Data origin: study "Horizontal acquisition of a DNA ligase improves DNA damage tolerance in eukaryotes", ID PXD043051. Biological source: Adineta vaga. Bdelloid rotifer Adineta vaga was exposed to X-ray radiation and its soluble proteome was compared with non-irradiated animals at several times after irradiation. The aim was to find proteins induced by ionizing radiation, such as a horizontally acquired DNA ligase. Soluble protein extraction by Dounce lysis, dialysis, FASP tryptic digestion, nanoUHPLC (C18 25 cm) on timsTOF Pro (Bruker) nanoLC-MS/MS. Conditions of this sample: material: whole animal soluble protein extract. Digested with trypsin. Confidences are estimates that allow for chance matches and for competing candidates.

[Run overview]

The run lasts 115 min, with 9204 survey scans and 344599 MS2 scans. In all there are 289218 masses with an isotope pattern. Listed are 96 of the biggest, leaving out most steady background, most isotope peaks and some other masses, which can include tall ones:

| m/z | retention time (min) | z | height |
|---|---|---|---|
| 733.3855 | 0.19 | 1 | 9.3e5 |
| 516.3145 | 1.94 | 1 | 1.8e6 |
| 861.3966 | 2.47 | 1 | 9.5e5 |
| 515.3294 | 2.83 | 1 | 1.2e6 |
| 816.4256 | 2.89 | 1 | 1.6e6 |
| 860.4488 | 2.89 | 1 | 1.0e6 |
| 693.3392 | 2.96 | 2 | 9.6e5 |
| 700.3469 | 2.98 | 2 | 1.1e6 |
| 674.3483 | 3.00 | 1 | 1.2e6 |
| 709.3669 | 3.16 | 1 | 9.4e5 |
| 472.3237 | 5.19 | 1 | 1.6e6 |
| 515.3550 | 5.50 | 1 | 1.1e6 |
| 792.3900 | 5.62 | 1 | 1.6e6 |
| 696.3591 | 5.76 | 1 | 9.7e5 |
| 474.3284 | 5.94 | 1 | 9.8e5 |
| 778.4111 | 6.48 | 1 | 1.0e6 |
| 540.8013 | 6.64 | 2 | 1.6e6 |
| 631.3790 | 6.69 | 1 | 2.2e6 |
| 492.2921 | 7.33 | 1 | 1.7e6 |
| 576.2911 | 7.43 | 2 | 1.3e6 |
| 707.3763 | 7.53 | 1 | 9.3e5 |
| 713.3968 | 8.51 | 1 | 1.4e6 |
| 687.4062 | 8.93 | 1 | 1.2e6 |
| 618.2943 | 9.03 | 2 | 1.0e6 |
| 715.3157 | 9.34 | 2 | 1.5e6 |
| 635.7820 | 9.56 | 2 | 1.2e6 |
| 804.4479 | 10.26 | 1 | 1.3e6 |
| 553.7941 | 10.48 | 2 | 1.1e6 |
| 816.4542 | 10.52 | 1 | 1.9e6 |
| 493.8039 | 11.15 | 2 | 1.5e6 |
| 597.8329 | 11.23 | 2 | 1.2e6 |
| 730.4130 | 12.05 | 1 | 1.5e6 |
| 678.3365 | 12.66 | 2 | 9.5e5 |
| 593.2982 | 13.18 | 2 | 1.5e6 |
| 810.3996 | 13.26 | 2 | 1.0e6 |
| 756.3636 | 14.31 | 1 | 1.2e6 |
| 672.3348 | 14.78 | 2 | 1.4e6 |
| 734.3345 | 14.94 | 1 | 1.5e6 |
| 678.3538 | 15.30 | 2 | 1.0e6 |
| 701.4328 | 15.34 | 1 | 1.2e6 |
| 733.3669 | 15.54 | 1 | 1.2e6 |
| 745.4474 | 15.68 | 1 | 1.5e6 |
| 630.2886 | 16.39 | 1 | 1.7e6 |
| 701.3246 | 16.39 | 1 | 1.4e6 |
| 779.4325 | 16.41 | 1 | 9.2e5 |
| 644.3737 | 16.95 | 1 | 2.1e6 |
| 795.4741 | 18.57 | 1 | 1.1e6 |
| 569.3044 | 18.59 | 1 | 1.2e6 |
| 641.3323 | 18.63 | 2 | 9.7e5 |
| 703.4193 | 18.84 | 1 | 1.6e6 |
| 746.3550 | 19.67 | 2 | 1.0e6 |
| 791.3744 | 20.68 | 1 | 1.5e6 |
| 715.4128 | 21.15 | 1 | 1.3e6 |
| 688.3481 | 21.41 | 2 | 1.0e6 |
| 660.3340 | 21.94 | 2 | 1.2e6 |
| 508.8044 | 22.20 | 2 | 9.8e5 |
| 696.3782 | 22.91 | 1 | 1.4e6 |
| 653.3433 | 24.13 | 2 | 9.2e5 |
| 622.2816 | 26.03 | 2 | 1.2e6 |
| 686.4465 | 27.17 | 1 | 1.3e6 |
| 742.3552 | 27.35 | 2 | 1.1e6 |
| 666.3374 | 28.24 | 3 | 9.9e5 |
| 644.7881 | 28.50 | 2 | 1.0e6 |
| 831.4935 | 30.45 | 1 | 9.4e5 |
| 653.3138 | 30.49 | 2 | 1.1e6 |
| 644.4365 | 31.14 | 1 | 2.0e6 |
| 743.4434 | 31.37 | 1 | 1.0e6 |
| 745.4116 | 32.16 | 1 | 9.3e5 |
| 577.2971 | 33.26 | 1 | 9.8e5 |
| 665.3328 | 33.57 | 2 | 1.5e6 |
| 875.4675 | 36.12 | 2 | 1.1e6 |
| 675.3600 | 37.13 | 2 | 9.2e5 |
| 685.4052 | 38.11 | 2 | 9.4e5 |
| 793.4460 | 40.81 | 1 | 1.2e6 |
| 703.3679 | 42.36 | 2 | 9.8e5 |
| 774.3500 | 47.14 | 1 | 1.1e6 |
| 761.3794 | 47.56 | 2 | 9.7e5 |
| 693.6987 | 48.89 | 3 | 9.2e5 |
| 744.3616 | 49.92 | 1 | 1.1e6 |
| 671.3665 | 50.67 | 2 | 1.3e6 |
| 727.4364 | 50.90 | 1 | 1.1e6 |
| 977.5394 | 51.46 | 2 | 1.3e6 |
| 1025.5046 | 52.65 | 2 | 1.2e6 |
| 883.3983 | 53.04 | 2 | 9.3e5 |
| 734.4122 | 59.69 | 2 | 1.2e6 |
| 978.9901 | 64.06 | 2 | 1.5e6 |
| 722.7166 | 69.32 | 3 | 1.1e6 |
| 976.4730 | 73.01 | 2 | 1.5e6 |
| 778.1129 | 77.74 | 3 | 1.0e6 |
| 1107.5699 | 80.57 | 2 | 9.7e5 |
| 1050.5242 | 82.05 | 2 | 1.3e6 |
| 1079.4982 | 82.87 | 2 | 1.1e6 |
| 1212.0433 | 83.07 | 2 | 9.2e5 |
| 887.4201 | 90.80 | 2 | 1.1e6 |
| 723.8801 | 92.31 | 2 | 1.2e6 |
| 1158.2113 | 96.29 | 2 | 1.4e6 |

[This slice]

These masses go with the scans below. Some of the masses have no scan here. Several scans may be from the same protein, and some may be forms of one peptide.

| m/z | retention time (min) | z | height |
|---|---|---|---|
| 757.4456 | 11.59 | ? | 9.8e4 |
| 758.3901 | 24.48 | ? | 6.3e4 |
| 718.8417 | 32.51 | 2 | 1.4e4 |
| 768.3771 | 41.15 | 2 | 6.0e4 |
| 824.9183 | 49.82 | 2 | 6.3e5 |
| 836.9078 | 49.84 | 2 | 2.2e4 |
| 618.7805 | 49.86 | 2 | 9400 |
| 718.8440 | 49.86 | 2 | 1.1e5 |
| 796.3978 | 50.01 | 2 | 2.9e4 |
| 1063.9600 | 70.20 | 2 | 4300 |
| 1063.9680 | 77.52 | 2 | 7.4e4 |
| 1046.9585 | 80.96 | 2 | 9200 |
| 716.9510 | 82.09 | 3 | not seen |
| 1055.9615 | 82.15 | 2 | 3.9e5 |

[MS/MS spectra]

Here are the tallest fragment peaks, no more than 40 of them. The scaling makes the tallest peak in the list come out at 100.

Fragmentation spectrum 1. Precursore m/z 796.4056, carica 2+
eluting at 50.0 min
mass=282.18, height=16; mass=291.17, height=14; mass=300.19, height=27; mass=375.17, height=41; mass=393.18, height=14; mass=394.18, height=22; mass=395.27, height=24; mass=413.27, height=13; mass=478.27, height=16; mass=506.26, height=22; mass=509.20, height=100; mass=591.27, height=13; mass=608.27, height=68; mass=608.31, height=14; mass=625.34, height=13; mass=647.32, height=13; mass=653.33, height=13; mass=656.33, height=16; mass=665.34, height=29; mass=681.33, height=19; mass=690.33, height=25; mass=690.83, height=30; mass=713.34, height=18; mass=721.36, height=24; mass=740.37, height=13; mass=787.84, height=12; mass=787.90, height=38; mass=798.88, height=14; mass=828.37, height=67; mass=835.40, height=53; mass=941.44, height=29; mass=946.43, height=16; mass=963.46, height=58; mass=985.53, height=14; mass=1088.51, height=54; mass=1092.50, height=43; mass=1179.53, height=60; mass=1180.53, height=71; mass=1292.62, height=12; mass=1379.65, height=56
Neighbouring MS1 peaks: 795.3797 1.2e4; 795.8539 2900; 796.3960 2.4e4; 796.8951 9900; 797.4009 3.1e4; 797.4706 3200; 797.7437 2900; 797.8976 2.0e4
Peak assignments: 291.17 y3 | 394.18 y4 | 509.20 y5 | 608.27 y6 | 721.36 y7 | 835.40 y8 | 963.46 y9 | 1092.50 y10 | 1179.53 y11 | 1292.62 y12 | 1379.65 y13 | 690.33 y13^2 | 300.19 b3 | 413.27 b4 | 946.43 y9-NH3 | 681.33 y13-H2O^2 | 282.18 b3-H2O | 395.27 b4-H2O | 787.90 parent-NH3^2 | 1180.53 y11 M+1
Peptide candidates: {"LVSLSEQNLVDCSGK": "secure"}

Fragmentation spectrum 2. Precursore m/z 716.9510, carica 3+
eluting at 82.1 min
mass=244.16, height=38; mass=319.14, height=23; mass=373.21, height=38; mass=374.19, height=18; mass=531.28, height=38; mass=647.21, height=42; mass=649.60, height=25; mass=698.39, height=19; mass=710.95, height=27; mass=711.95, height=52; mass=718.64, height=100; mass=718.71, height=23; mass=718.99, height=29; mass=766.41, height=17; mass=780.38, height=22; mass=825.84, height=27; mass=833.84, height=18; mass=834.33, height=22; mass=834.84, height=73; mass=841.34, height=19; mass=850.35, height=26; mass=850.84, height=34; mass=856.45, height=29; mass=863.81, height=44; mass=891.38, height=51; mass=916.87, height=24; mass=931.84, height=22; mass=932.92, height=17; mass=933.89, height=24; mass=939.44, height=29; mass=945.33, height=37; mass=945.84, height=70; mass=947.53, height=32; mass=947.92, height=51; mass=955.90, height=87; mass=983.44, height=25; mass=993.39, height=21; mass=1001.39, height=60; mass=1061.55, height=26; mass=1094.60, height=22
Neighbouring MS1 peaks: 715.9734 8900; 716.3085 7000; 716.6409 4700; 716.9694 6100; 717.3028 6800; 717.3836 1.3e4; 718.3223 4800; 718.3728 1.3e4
Peak assignments: 698.39 y5 | 856.45 y7 | 850.35 y15^2 | 1001.39 y18^2 | 319.14 b3 | 841.34 y15-H2O^2 | 710.95 parent-H2O^3
Peptide candidates: {"FGNMGC(+57.02)DGGLMDSAFQYIK with a calcium ion in place of two protons (+37.947 Da) (unlocalised)": "uncertain"}

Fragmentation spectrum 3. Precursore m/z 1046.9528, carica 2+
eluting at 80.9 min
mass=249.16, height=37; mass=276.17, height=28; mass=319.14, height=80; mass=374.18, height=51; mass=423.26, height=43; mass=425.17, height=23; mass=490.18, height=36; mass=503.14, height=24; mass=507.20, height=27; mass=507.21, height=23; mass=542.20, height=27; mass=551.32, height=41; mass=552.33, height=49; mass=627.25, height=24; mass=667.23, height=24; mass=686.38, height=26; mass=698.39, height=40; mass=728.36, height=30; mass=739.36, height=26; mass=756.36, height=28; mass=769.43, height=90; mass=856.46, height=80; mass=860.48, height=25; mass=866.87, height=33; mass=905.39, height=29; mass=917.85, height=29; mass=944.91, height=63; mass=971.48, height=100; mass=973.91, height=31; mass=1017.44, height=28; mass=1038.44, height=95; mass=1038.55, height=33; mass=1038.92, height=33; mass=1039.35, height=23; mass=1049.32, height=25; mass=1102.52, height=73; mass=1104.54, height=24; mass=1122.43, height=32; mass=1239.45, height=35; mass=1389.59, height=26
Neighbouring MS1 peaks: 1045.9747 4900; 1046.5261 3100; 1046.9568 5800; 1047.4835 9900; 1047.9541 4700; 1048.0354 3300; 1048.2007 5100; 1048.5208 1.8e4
Peak assignments: 423.26 y3 | 551.32 y4 | 698.39 y5 | 769.43 y6 | 856.46 y7 | 971.48 y8 | 1102.52 y9 | 944.91 y17^2 | 319.14 b3 | 507.20 b5 | 667.23 b6 | 1122.43 b11 | 490.18 b5-NH3 | 1038.44 parent-NH3^2
Peptide candidates: {"FGNMGC(+57.02)D(-18.01)GGLMDSAFQYIK": "probable"}

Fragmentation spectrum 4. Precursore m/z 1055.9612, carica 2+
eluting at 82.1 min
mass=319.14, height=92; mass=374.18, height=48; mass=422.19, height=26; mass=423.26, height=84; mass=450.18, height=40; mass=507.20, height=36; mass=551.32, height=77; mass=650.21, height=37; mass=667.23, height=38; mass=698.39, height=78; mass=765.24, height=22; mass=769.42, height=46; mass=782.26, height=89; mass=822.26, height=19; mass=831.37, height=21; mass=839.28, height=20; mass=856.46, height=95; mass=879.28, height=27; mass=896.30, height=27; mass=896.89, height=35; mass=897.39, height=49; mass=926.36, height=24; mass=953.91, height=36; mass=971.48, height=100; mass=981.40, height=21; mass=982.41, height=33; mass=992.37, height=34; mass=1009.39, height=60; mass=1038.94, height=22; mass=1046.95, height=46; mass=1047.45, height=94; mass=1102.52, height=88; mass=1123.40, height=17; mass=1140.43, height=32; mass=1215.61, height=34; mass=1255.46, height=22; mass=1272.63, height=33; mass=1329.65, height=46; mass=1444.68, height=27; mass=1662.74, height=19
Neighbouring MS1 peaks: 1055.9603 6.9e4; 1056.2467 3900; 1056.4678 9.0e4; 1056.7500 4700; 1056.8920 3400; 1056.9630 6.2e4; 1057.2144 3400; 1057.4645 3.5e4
Relative to scan 3, the neutral mass is about 18.02 Da heavier. The peaks in common include that scan's b6, y3, y4, y5, y6, y7, y8 and y9. Moved by the same mass, divided by the ion's charge: scan 3's b11 to 1140.43, y17^2 to 953.91.
Peak assignments: 423.26 y3 | 551.32 y4 | 698.39 y5 | 769.42 y6 | 856.46 y7 | 971.48 y8 | 1102.52 y9 | 1215.61 y10 | 1272.63 y11 | 1329.65 y12 | 1444.68 y13 | 831.37 y15^2 | 896.89 y16^2 | 953.91 y17^2 | 982.41 y18^2 | 319.14 b3 | 450.18 b4 | 507.20 b5 | 667.23 b6 | 782.26 b7 | 839.28 b8 | 896.30 b9 | 1009.39 b10 | 1140.43 b11 | 1255.46 b12 | 650.21 b6-NH3 | 765.24 b7-NH3 | 822.26 b8-NH3 | 879.28 b9-NH3 | 992.37 b10-NH3 | 1123.40 b11-NH3 | 422.19 a4 | 981.40 a10 | 1046.95 parent-H2O^2 | 1047.45 parent-NH3^2 | 897.39 y16^2 M+1
Peptide candidates: {"FGNMGC(+57.02)DGGLMDSAFQYIK": "secure"}

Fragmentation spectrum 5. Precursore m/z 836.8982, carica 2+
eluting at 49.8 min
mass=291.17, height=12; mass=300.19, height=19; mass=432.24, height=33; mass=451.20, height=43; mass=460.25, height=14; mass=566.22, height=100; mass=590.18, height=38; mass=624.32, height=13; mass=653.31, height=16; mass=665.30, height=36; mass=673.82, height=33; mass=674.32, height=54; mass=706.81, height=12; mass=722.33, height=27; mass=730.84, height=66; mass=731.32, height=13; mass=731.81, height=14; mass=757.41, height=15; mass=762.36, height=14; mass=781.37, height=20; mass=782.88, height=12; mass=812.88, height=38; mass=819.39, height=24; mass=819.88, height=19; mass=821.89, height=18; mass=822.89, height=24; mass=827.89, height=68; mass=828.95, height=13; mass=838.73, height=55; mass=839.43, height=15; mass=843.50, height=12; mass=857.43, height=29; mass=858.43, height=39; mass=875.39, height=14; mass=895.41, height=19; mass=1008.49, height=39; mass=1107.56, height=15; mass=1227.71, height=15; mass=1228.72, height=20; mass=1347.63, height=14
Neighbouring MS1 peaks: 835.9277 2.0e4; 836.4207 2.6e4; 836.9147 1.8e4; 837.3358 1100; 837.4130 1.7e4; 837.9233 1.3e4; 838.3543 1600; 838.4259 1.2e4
Peak assignments: 291.17 y3 | 451.20 y4 | 566.22 y5 | 665.30 y6 | 300.19 b3 | 653.31 b6 | 781.37 b7 | 895.41 b8 | 1008.49 b9 | 1107.56 b10 | 875.39 y8-NH3 | 827.89 parent-H2O^2
Peptide candidates: {"LVSLSEQNLVDC(+57.02)SGK with an aluminium ion in place of three protons (+23.958 Da); the site is not settled": "probable"}

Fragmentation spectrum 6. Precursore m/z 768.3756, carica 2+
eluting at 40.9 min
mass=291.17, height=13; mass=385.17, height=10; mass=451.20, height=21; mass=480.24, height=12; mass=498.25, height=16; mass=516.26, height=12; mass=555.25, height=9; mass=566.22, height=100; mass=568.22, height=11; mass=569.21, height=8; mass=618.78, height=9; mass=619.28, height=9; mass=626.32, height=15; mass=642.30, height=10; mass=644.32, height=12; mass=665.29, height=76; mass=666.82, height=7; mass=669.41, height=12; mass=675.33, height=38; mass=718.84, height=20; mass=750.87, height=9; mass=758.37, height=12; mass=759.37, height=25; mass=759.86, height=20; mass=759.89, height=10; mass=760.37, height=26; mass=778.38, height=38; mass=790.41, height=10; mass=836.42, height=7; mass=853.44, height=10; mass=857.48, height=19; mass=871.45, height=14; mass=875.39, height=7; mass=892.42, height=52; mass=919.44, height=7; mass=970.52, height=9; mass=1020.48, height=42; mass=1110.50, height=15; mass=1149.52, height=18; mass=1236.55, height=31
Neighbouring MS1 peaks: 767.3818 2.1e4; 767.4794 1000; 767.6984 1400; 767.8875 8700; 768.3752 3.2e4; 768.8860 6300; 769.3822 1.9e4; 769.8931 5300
Compared with scan 1, this peptide measures about 56.06 Da lighter. Recurring here: scan 1's y3. Moved by the same mass: scan 1's y7 to 665.29 (y6 here), y12 to 1236.55 (y11 here).
Peak assignments: 291.17 y3 | 451.20 y4 | 566.22 y5 | 665.29 y6 | 778.38 y7 | 892.42 y8 | 1020.48 y9 | 1149.52 y10 | 1236.55 y11 | 618.78 y11^2 | 675.33 y12^2 | 718.84 y13^2 | 516.26 b5 | 644.32 b6 | 758.37 b7 | 871.45 b8 | 970.52 b9 | 760.37 y7-H2O | 875.39 y8-NH3 | 666.82 y12-NH3^2 | 498.25 b5-H2O | 626.32 b6-H2O | 853.44 b8-H2O | 759.37 parent-H2O^2 | 759.86 parent-NH3^2 | 619.28 y11^2 M+1
Peptide candidates: {"VSLSEQNLVDC(+57.02)SGK": "secure"}

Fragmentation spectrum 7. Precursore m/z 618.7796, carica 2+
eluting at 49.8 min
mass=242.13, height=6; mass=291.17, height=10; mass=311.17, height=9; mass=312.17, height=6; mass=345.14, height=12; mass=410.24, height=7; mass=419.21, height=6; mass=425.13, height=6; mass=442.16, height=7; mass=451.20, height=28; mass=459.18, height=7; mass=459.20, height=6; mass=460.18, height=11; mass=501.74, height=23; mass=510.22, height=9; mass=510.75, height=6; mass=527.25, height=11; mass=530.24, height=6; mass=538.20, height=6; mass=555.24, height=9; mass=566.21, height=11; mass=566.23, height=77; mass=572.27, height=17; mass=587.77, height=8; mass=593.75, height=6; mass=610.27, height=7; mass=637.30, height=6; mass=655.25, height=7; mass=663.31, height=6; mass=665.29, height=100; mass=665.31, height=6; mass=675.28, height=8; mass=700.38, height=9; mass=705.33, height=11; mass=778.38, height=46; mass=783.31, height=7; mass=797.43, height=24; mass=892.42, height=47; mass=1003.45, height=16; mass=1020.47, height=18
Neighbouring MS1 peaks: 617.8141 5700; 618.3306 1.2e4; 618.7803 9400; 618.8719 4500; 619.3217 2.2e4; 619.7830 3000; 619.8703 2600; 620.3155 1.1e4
Against scan 6, the neutral mass is about 299.19 Da lighter. The peaks in common include that scan's y3, y4, y5, y6, y7, y8 and y9. Moved by the same mass: scan 6's b7 to 459.18 (b4 here), b8 to 572.27 (b5 here).
Peak assignments: 291.17 y3 | 451.20 y4 | 566.23 y5 | 665.29 y6 | 778.38 y7 | 892.42 y8 | 1020.47 y9 | 510.75 y9^2 | 345.14 b3 | 459.18 b4 | 572.27 b5 | 1003.45 y9-NH3 | 501.74 y9-H2O^2 | 442.16 b4-NH3 | 555.24 b5-NH3 | 610.27 parent-NH3^2
Peptide candidates: {"SEQNLVDC(+57.02)SGK": "secure"}

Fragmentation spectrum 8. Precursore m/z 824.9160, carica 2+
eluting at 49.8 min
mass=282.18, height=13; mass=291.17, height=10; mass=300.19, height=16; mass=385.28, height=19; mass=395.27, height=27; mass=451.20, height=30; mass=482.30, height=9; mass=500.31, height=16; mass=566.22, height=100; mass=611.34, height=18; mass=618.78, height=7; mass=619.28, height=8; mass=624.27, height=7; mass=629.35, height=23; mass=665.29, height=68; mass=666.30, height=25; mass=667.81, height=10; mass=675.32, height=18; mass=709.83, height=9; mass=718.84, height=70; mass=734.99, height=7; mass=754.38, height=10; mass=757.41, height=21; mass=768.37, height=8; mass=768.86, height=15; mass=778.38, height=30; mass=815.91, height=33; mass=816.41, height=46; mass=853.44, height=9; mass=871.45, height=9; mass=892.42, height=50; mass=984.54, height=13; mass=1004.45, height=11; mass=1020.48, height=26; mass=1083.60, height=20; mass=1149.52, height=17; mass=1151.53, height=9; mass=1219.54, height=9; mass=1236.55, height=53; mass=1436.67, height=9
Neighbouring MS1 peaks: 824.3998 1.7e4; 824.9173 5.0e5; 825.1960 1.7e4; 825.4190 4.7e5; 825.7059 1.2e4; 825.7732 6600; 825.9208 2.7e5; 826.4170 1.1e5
Relative to scan 1, this peptide measures about 57.02 Da heavier. Recurring here: scan 1's b3 and y3. Moved by the same mass: that scan's y4 to 451.20, y5 to 566.22, y6 to 665.29, y7 to 778.38, y8 to 892.42.
Peak assignments: 291.17 y3 | 451.20 y4 | 566.22 y5 | 665.29 y6 | 778.38 y7 | 892.42 y8 | 1020.48 y9 | 1149.52 y10 | 1236.55 y11 | 618.78 y11^2 | 675.32 y12^2 | 1436.67 y13 | 718.84 y13^2 | 768.37 y14^2 | 300.19 b3 | 500.31 b5 | 629.35 b6 | 757.41 b7 | 871.45 b8 | 984.54 b9 | 1083.60 b10 | 709.83 y13-H2O^2 | 282.18 b3-H2O | 395.27 b4-H2O | 482.30 b5-H2O | 611.34 b6-H2O | 853.44 b8-H2O | 815.91 parent-H2O^2 | 816.41 parent-NH3^2 | 619.28 y11^2 M+1
Peptide candidates: {"LVSLSEQNLVDC(+57.02)SGK": "secure"}

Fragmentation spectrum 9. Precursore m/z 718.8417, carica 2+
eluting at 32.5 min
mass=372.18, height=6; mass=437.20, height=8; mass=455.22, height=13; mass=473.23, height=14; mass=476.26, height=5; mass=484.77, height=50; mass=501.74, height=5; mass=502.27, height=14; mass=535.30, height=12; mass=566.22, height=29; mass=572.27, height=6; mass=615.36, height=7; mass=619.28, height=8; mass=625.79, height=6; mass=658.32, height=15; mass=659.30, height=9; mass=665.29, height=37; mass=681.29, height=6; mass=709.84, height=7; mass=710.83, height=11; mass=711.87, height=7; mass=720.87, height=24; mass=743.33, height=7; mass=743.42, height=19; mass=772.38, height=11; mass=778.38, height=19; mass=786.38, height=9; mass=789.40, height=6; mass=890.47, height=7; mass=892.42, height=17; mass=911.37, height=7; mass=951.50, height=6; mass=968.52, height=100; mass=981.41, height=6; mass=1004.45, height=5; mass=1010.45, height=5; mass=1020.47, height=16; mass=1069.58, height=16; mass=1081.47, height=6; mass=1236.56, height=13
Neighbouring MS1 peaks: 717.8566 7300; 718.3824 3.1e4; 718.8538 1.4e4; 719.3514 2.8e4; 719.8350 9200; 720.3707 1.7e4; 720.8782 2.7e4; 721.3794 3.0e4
Against scan 6, the neutral mass is about 99.07 Da lighter. Shared peaks include scan 6's y5, y6, y7, y8, y9 and y11. Shifted by that mass: scan 6's b7 to 659.30 (b6 here), b8 to 772.38 (b7 here).
Peak assignments: 566.22 y5 | 665.29 y6 | 778.38 y7 | 892.42 y8 | 1020.47 y9 | 1236.56 y11 | 659.30 b6 | 772.38 b7 | 501.74 y9-H2O^2 | 709.84 parent-H2O^2
Peptide candidates: {"SLSEQNLVDC(+57.02)SGK": "secure"}

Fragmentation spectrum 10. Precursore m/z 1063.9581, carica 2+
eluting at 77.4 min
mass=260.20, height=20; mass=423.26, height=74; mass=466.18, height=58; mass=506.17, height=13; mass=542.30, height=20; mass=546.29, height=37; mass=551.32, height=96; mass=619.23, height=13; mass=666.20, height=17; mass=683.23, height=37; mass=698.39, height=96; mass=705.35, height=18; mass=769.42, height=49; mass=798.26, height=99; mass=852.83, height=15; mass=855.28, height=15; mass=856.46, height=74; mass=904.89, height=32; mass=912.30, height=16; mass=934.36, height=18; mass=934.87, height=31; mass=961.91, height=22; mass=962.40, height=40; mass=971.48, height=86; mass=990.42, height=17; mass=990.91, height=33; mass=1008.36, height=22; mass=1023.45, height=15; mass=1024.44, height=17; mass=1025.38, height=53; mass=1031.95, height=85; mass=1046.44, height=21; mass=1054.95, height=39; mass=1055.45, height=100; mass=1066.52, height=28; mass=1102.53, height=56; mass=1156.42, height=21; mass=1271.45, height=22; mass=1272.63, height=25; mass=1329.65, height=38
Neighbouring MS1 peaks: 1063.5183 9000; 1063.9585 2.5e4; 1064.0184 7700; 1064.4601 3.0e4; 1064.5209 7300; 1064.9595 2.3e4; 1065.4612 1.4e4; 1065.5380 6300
Against scan 4, the neutral mass is about 15.99 Da heavier. The peaks in common include that scan's y4, y5, y6, y7, y8, y9, y11 and y12. Shifted by that mass: that scan's b4 to 466.18, b6 to 683.23, b7 to 798.26, b8 to 855.28, b9 to 912.30.
Peak assignments: 260.20 y2 | 423.26 y3 | 551.32 y4 | 698.39 y5 | 769.42 y6 | 856.46 y7 | 971.48 y8 | 1102.53 y9 | 1272.63 y11 | 1329.65 y12 | 904.89 y16^2 | 961.91 y17^2 | 990.42 y18^2 | 466.18 b4 | 683.23 b6 | 798.26 b7 | 855.28 b8 | 912.30 b9 | 1025.38 b10 | 1156.42 b11 | 1271.45 b12 | 506.17 b5-NH3 | 619.23 b6-CH4SO | 666.20 b6-NH3 | 1008.36 b10-NH3 | 1031.95 parent-CH4SO^2 | 1054.95 parent-H2O^2 | 1055.45 parent-NH3^2 | 962.40 y17^2 M+1 | 990.91 y18^2 M+1
Peptide candidates: {"FGNM(+15.99)GC(+57.02)DGGLMDSAFQYIK": "secure"}

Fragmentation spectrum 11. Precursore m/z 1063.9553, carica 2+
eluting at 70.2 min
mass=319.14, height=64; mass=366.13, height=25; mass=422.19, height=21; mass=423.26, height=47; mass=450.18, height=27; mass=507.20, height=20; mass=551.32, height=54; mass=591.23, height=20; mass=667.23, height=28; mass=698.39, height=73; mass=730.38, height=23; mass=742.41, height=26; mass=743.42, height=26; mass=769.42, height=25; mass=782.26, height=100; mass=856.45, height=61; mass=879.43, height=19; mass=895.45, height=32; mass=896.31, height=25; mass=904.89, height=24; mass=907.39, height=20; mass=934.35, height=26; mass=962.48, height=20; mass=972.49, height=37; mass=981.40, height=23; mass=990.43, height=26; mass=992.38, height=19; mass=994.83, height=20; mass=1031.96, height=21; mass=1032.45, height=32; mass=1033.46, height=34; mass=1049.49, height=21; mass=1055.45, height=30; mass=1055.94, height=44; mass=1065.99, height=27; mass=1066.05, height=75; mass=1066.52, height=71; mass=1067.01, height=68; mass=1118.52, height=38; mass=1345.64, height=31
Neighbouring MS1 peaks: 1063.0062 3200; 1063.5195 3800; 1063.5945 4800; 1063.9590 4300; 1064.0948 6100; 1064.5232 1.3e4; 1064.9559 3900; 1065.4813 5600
Same precursor as scan 10, but 7 min earlier. A modification may sit on another residue here, which would move the fragments between the two sites. Shared peaks include that scan's y3, y4, y5, y6, y7, y16^2 and y18^2.
Peak assignments: 423.26 y3 | 551.32 y4 | 698.39 y5 | 769.42 y6 | 856.45 y7 | 1118.52 y9 | 1345.64 y12 | 904.89 y16^2 | 990.43 y18^2 | 319.14 b3 | 450.18 b4 | 507.20 b5 | 667.23 b6 | 782.26 b7 | 896.31 b9 | 981.40 y18-H2O^2 | 992.38 b10-NH3 | 1031.96 parent-CH4SO^2 | 1055.45 parent-NH3^2 | 1032.45 parent-CH4SO^2 M+1
Peptide candidates: {"FGNMGC(+57.02)DGGLM(+15.99)DSAFQYIK": "secure"}

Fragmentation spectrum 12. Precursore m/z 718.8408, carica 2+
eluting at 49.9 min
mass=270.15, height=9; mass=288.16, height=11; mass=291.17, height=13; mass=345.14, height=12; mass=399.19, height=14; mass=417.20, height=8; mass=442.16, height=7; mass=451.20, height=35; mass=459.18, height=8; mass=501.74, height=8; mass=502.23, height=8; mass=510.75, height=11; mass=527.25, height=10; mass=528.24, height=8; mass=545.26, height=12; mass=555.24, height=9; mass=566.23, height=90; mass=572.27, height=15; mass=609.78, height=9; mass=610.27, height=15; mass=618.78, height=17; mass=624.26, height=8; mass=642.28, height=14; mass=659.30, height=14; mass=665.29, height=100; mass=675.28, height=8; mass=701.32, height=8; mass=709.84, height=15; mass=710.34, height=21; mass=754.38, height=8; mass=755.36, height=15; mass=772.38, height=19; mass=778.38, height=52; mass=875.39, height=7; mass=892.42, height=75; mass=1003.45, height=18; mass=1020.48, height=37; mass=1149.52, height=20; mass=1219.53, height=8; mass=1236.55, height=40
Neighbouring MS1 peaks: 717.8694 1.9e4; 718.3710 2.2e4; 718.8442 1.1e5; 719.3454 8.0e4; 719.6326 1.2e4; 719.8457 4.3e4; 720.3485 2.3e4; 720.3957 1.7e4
Same precursor as scan 9, but 17 min later. Recurring here: that scan's b6, b7, y5, y6, y7, y8, y9 and y11.
Peak assignments: 291.17 y3 | 451.20 y4 | 566.23 y5 | 665.29 y6 | 778.38 y7 | 892.42 y8 | 1020.48 y9 | 510.75 y9^2 | 1149.52 y10 | 1236.55 y11 | 618.78 y11^2 | 288.16 b3 | 417.20 b4 | 545.26 b5 | 659.30 b6 | 772.38 b7 | 875.39 y8-NH3 | 1003.45 y9-NH3 | 501.74 y9-H2O^2 | 502.23 y9-NH3^2 | 1219.53 y11-NH3 | 609.78 y11-H2O^2 | 610.27 y11-NH3^2 | 270.15 b3-H2O | 399.19 b4-H2O | 527.25 b5-H2O | 642.28 b6-NH3 | 754.38 b7-H2O | 755.36 b7-NH3 | 709.84 parent-H2O^2 | 345.14 int. SEQ | 459.18 int. SEQN | 710.34 parent-H2O^2 M+1
Peptide candidates: {"SLSEQNLVDC(+57.02)SGK": "secure"}

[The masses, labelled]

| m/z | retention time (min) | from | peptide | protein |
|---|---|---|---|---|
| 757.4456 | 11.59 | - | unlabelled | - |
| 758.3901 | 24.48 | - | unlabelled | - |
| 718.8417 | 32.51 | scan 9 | SLSEQNLVDC(+57.02)SGK | Peptidase C1A papain C-terminal domain-containing protein (A0A815RQ64) |
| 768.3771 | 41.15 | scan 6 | VSLSEQNLVDC(+57.02)SGK | Peptidase C1A papain C-terminal domain-containing protein (A0A815RQ64) |
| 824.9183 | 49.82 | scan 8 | LVSLSEQNLVDC(+57.02)SGK | Peptidase C1A papain C-terminal domain-containing protein (A0A815RQ64) |
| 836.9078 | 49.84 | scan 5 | LVSLSEQNLVDC(+57.02)SGK with an aluminium ion in place of three protons (+23.958 Da) (unlocalised) | Peptidase C1A papain C-terminal domain-containing protein (A0A815RQ64) |
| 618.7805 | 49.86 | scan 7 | SEQNLVDC(+57.02)SGK | Peptidase C1A papain C-terminal domain-containing protein (A0A815RQ64) |
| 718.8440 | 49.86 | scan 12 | SLSEQNLVDC(+57.02)SGK | Peptidase C1A papain C-terminal domain-containing protein (A0A815RQ64) |
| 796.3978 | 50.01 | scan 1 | LVSLSEQNLVDCSGK | Peptidase C1A papain C-terminal domain-containing protein (A0A815RQ64) |
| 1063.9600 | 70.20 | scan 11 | FGNMGC(+57.02)DGGLM(+15.99)DSAFQYIK | Peptidase C1A papain C-terminal domain-containing protein (A0A815RQ64) |
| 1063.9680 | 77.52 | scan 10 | FGNM(+15.99)GC(+57.02)DGGLMDSAFQYIK | Peptidase C1A papain C-terminal domain-containing protein (A0A815RQ64) |
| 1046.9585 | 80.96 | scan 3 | FGNMGC(+57.02)D(-18.01)GGLMDSAFQYIK | Peptidase C1A papain C-terminal domain-containing protein (A0A815RQ64) |
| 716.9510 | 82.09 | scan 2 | FGNMGC(+57.02)DGGLMDSAFQYIK with a calcium ion in place of two protons (+37.947 Da) (unlocalised) (only a guess) | Peptidase C1A papain C-terminal domain-containing protein (A0A815RQ64), if the peptide is right |
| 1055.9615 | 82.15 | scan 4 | FGNMGC(+57.02)DGGLMDSAFQYIK | Peptidase C1A papain C-terminal domain-containing protein (A0A815RQ64) |

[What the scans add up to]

- Scans 1, 3, 4, 5, 6, 7, 8, 9, 10, 11 and 12: 5 peptides of Peptidase C1A papain C-terminal domain-containing protein (XAT740_LOCUS38536, A0A815RQ64, Adineta ricciae). These scans cover residues 69-102 of its 241 residues. Scan 2 may belong here too.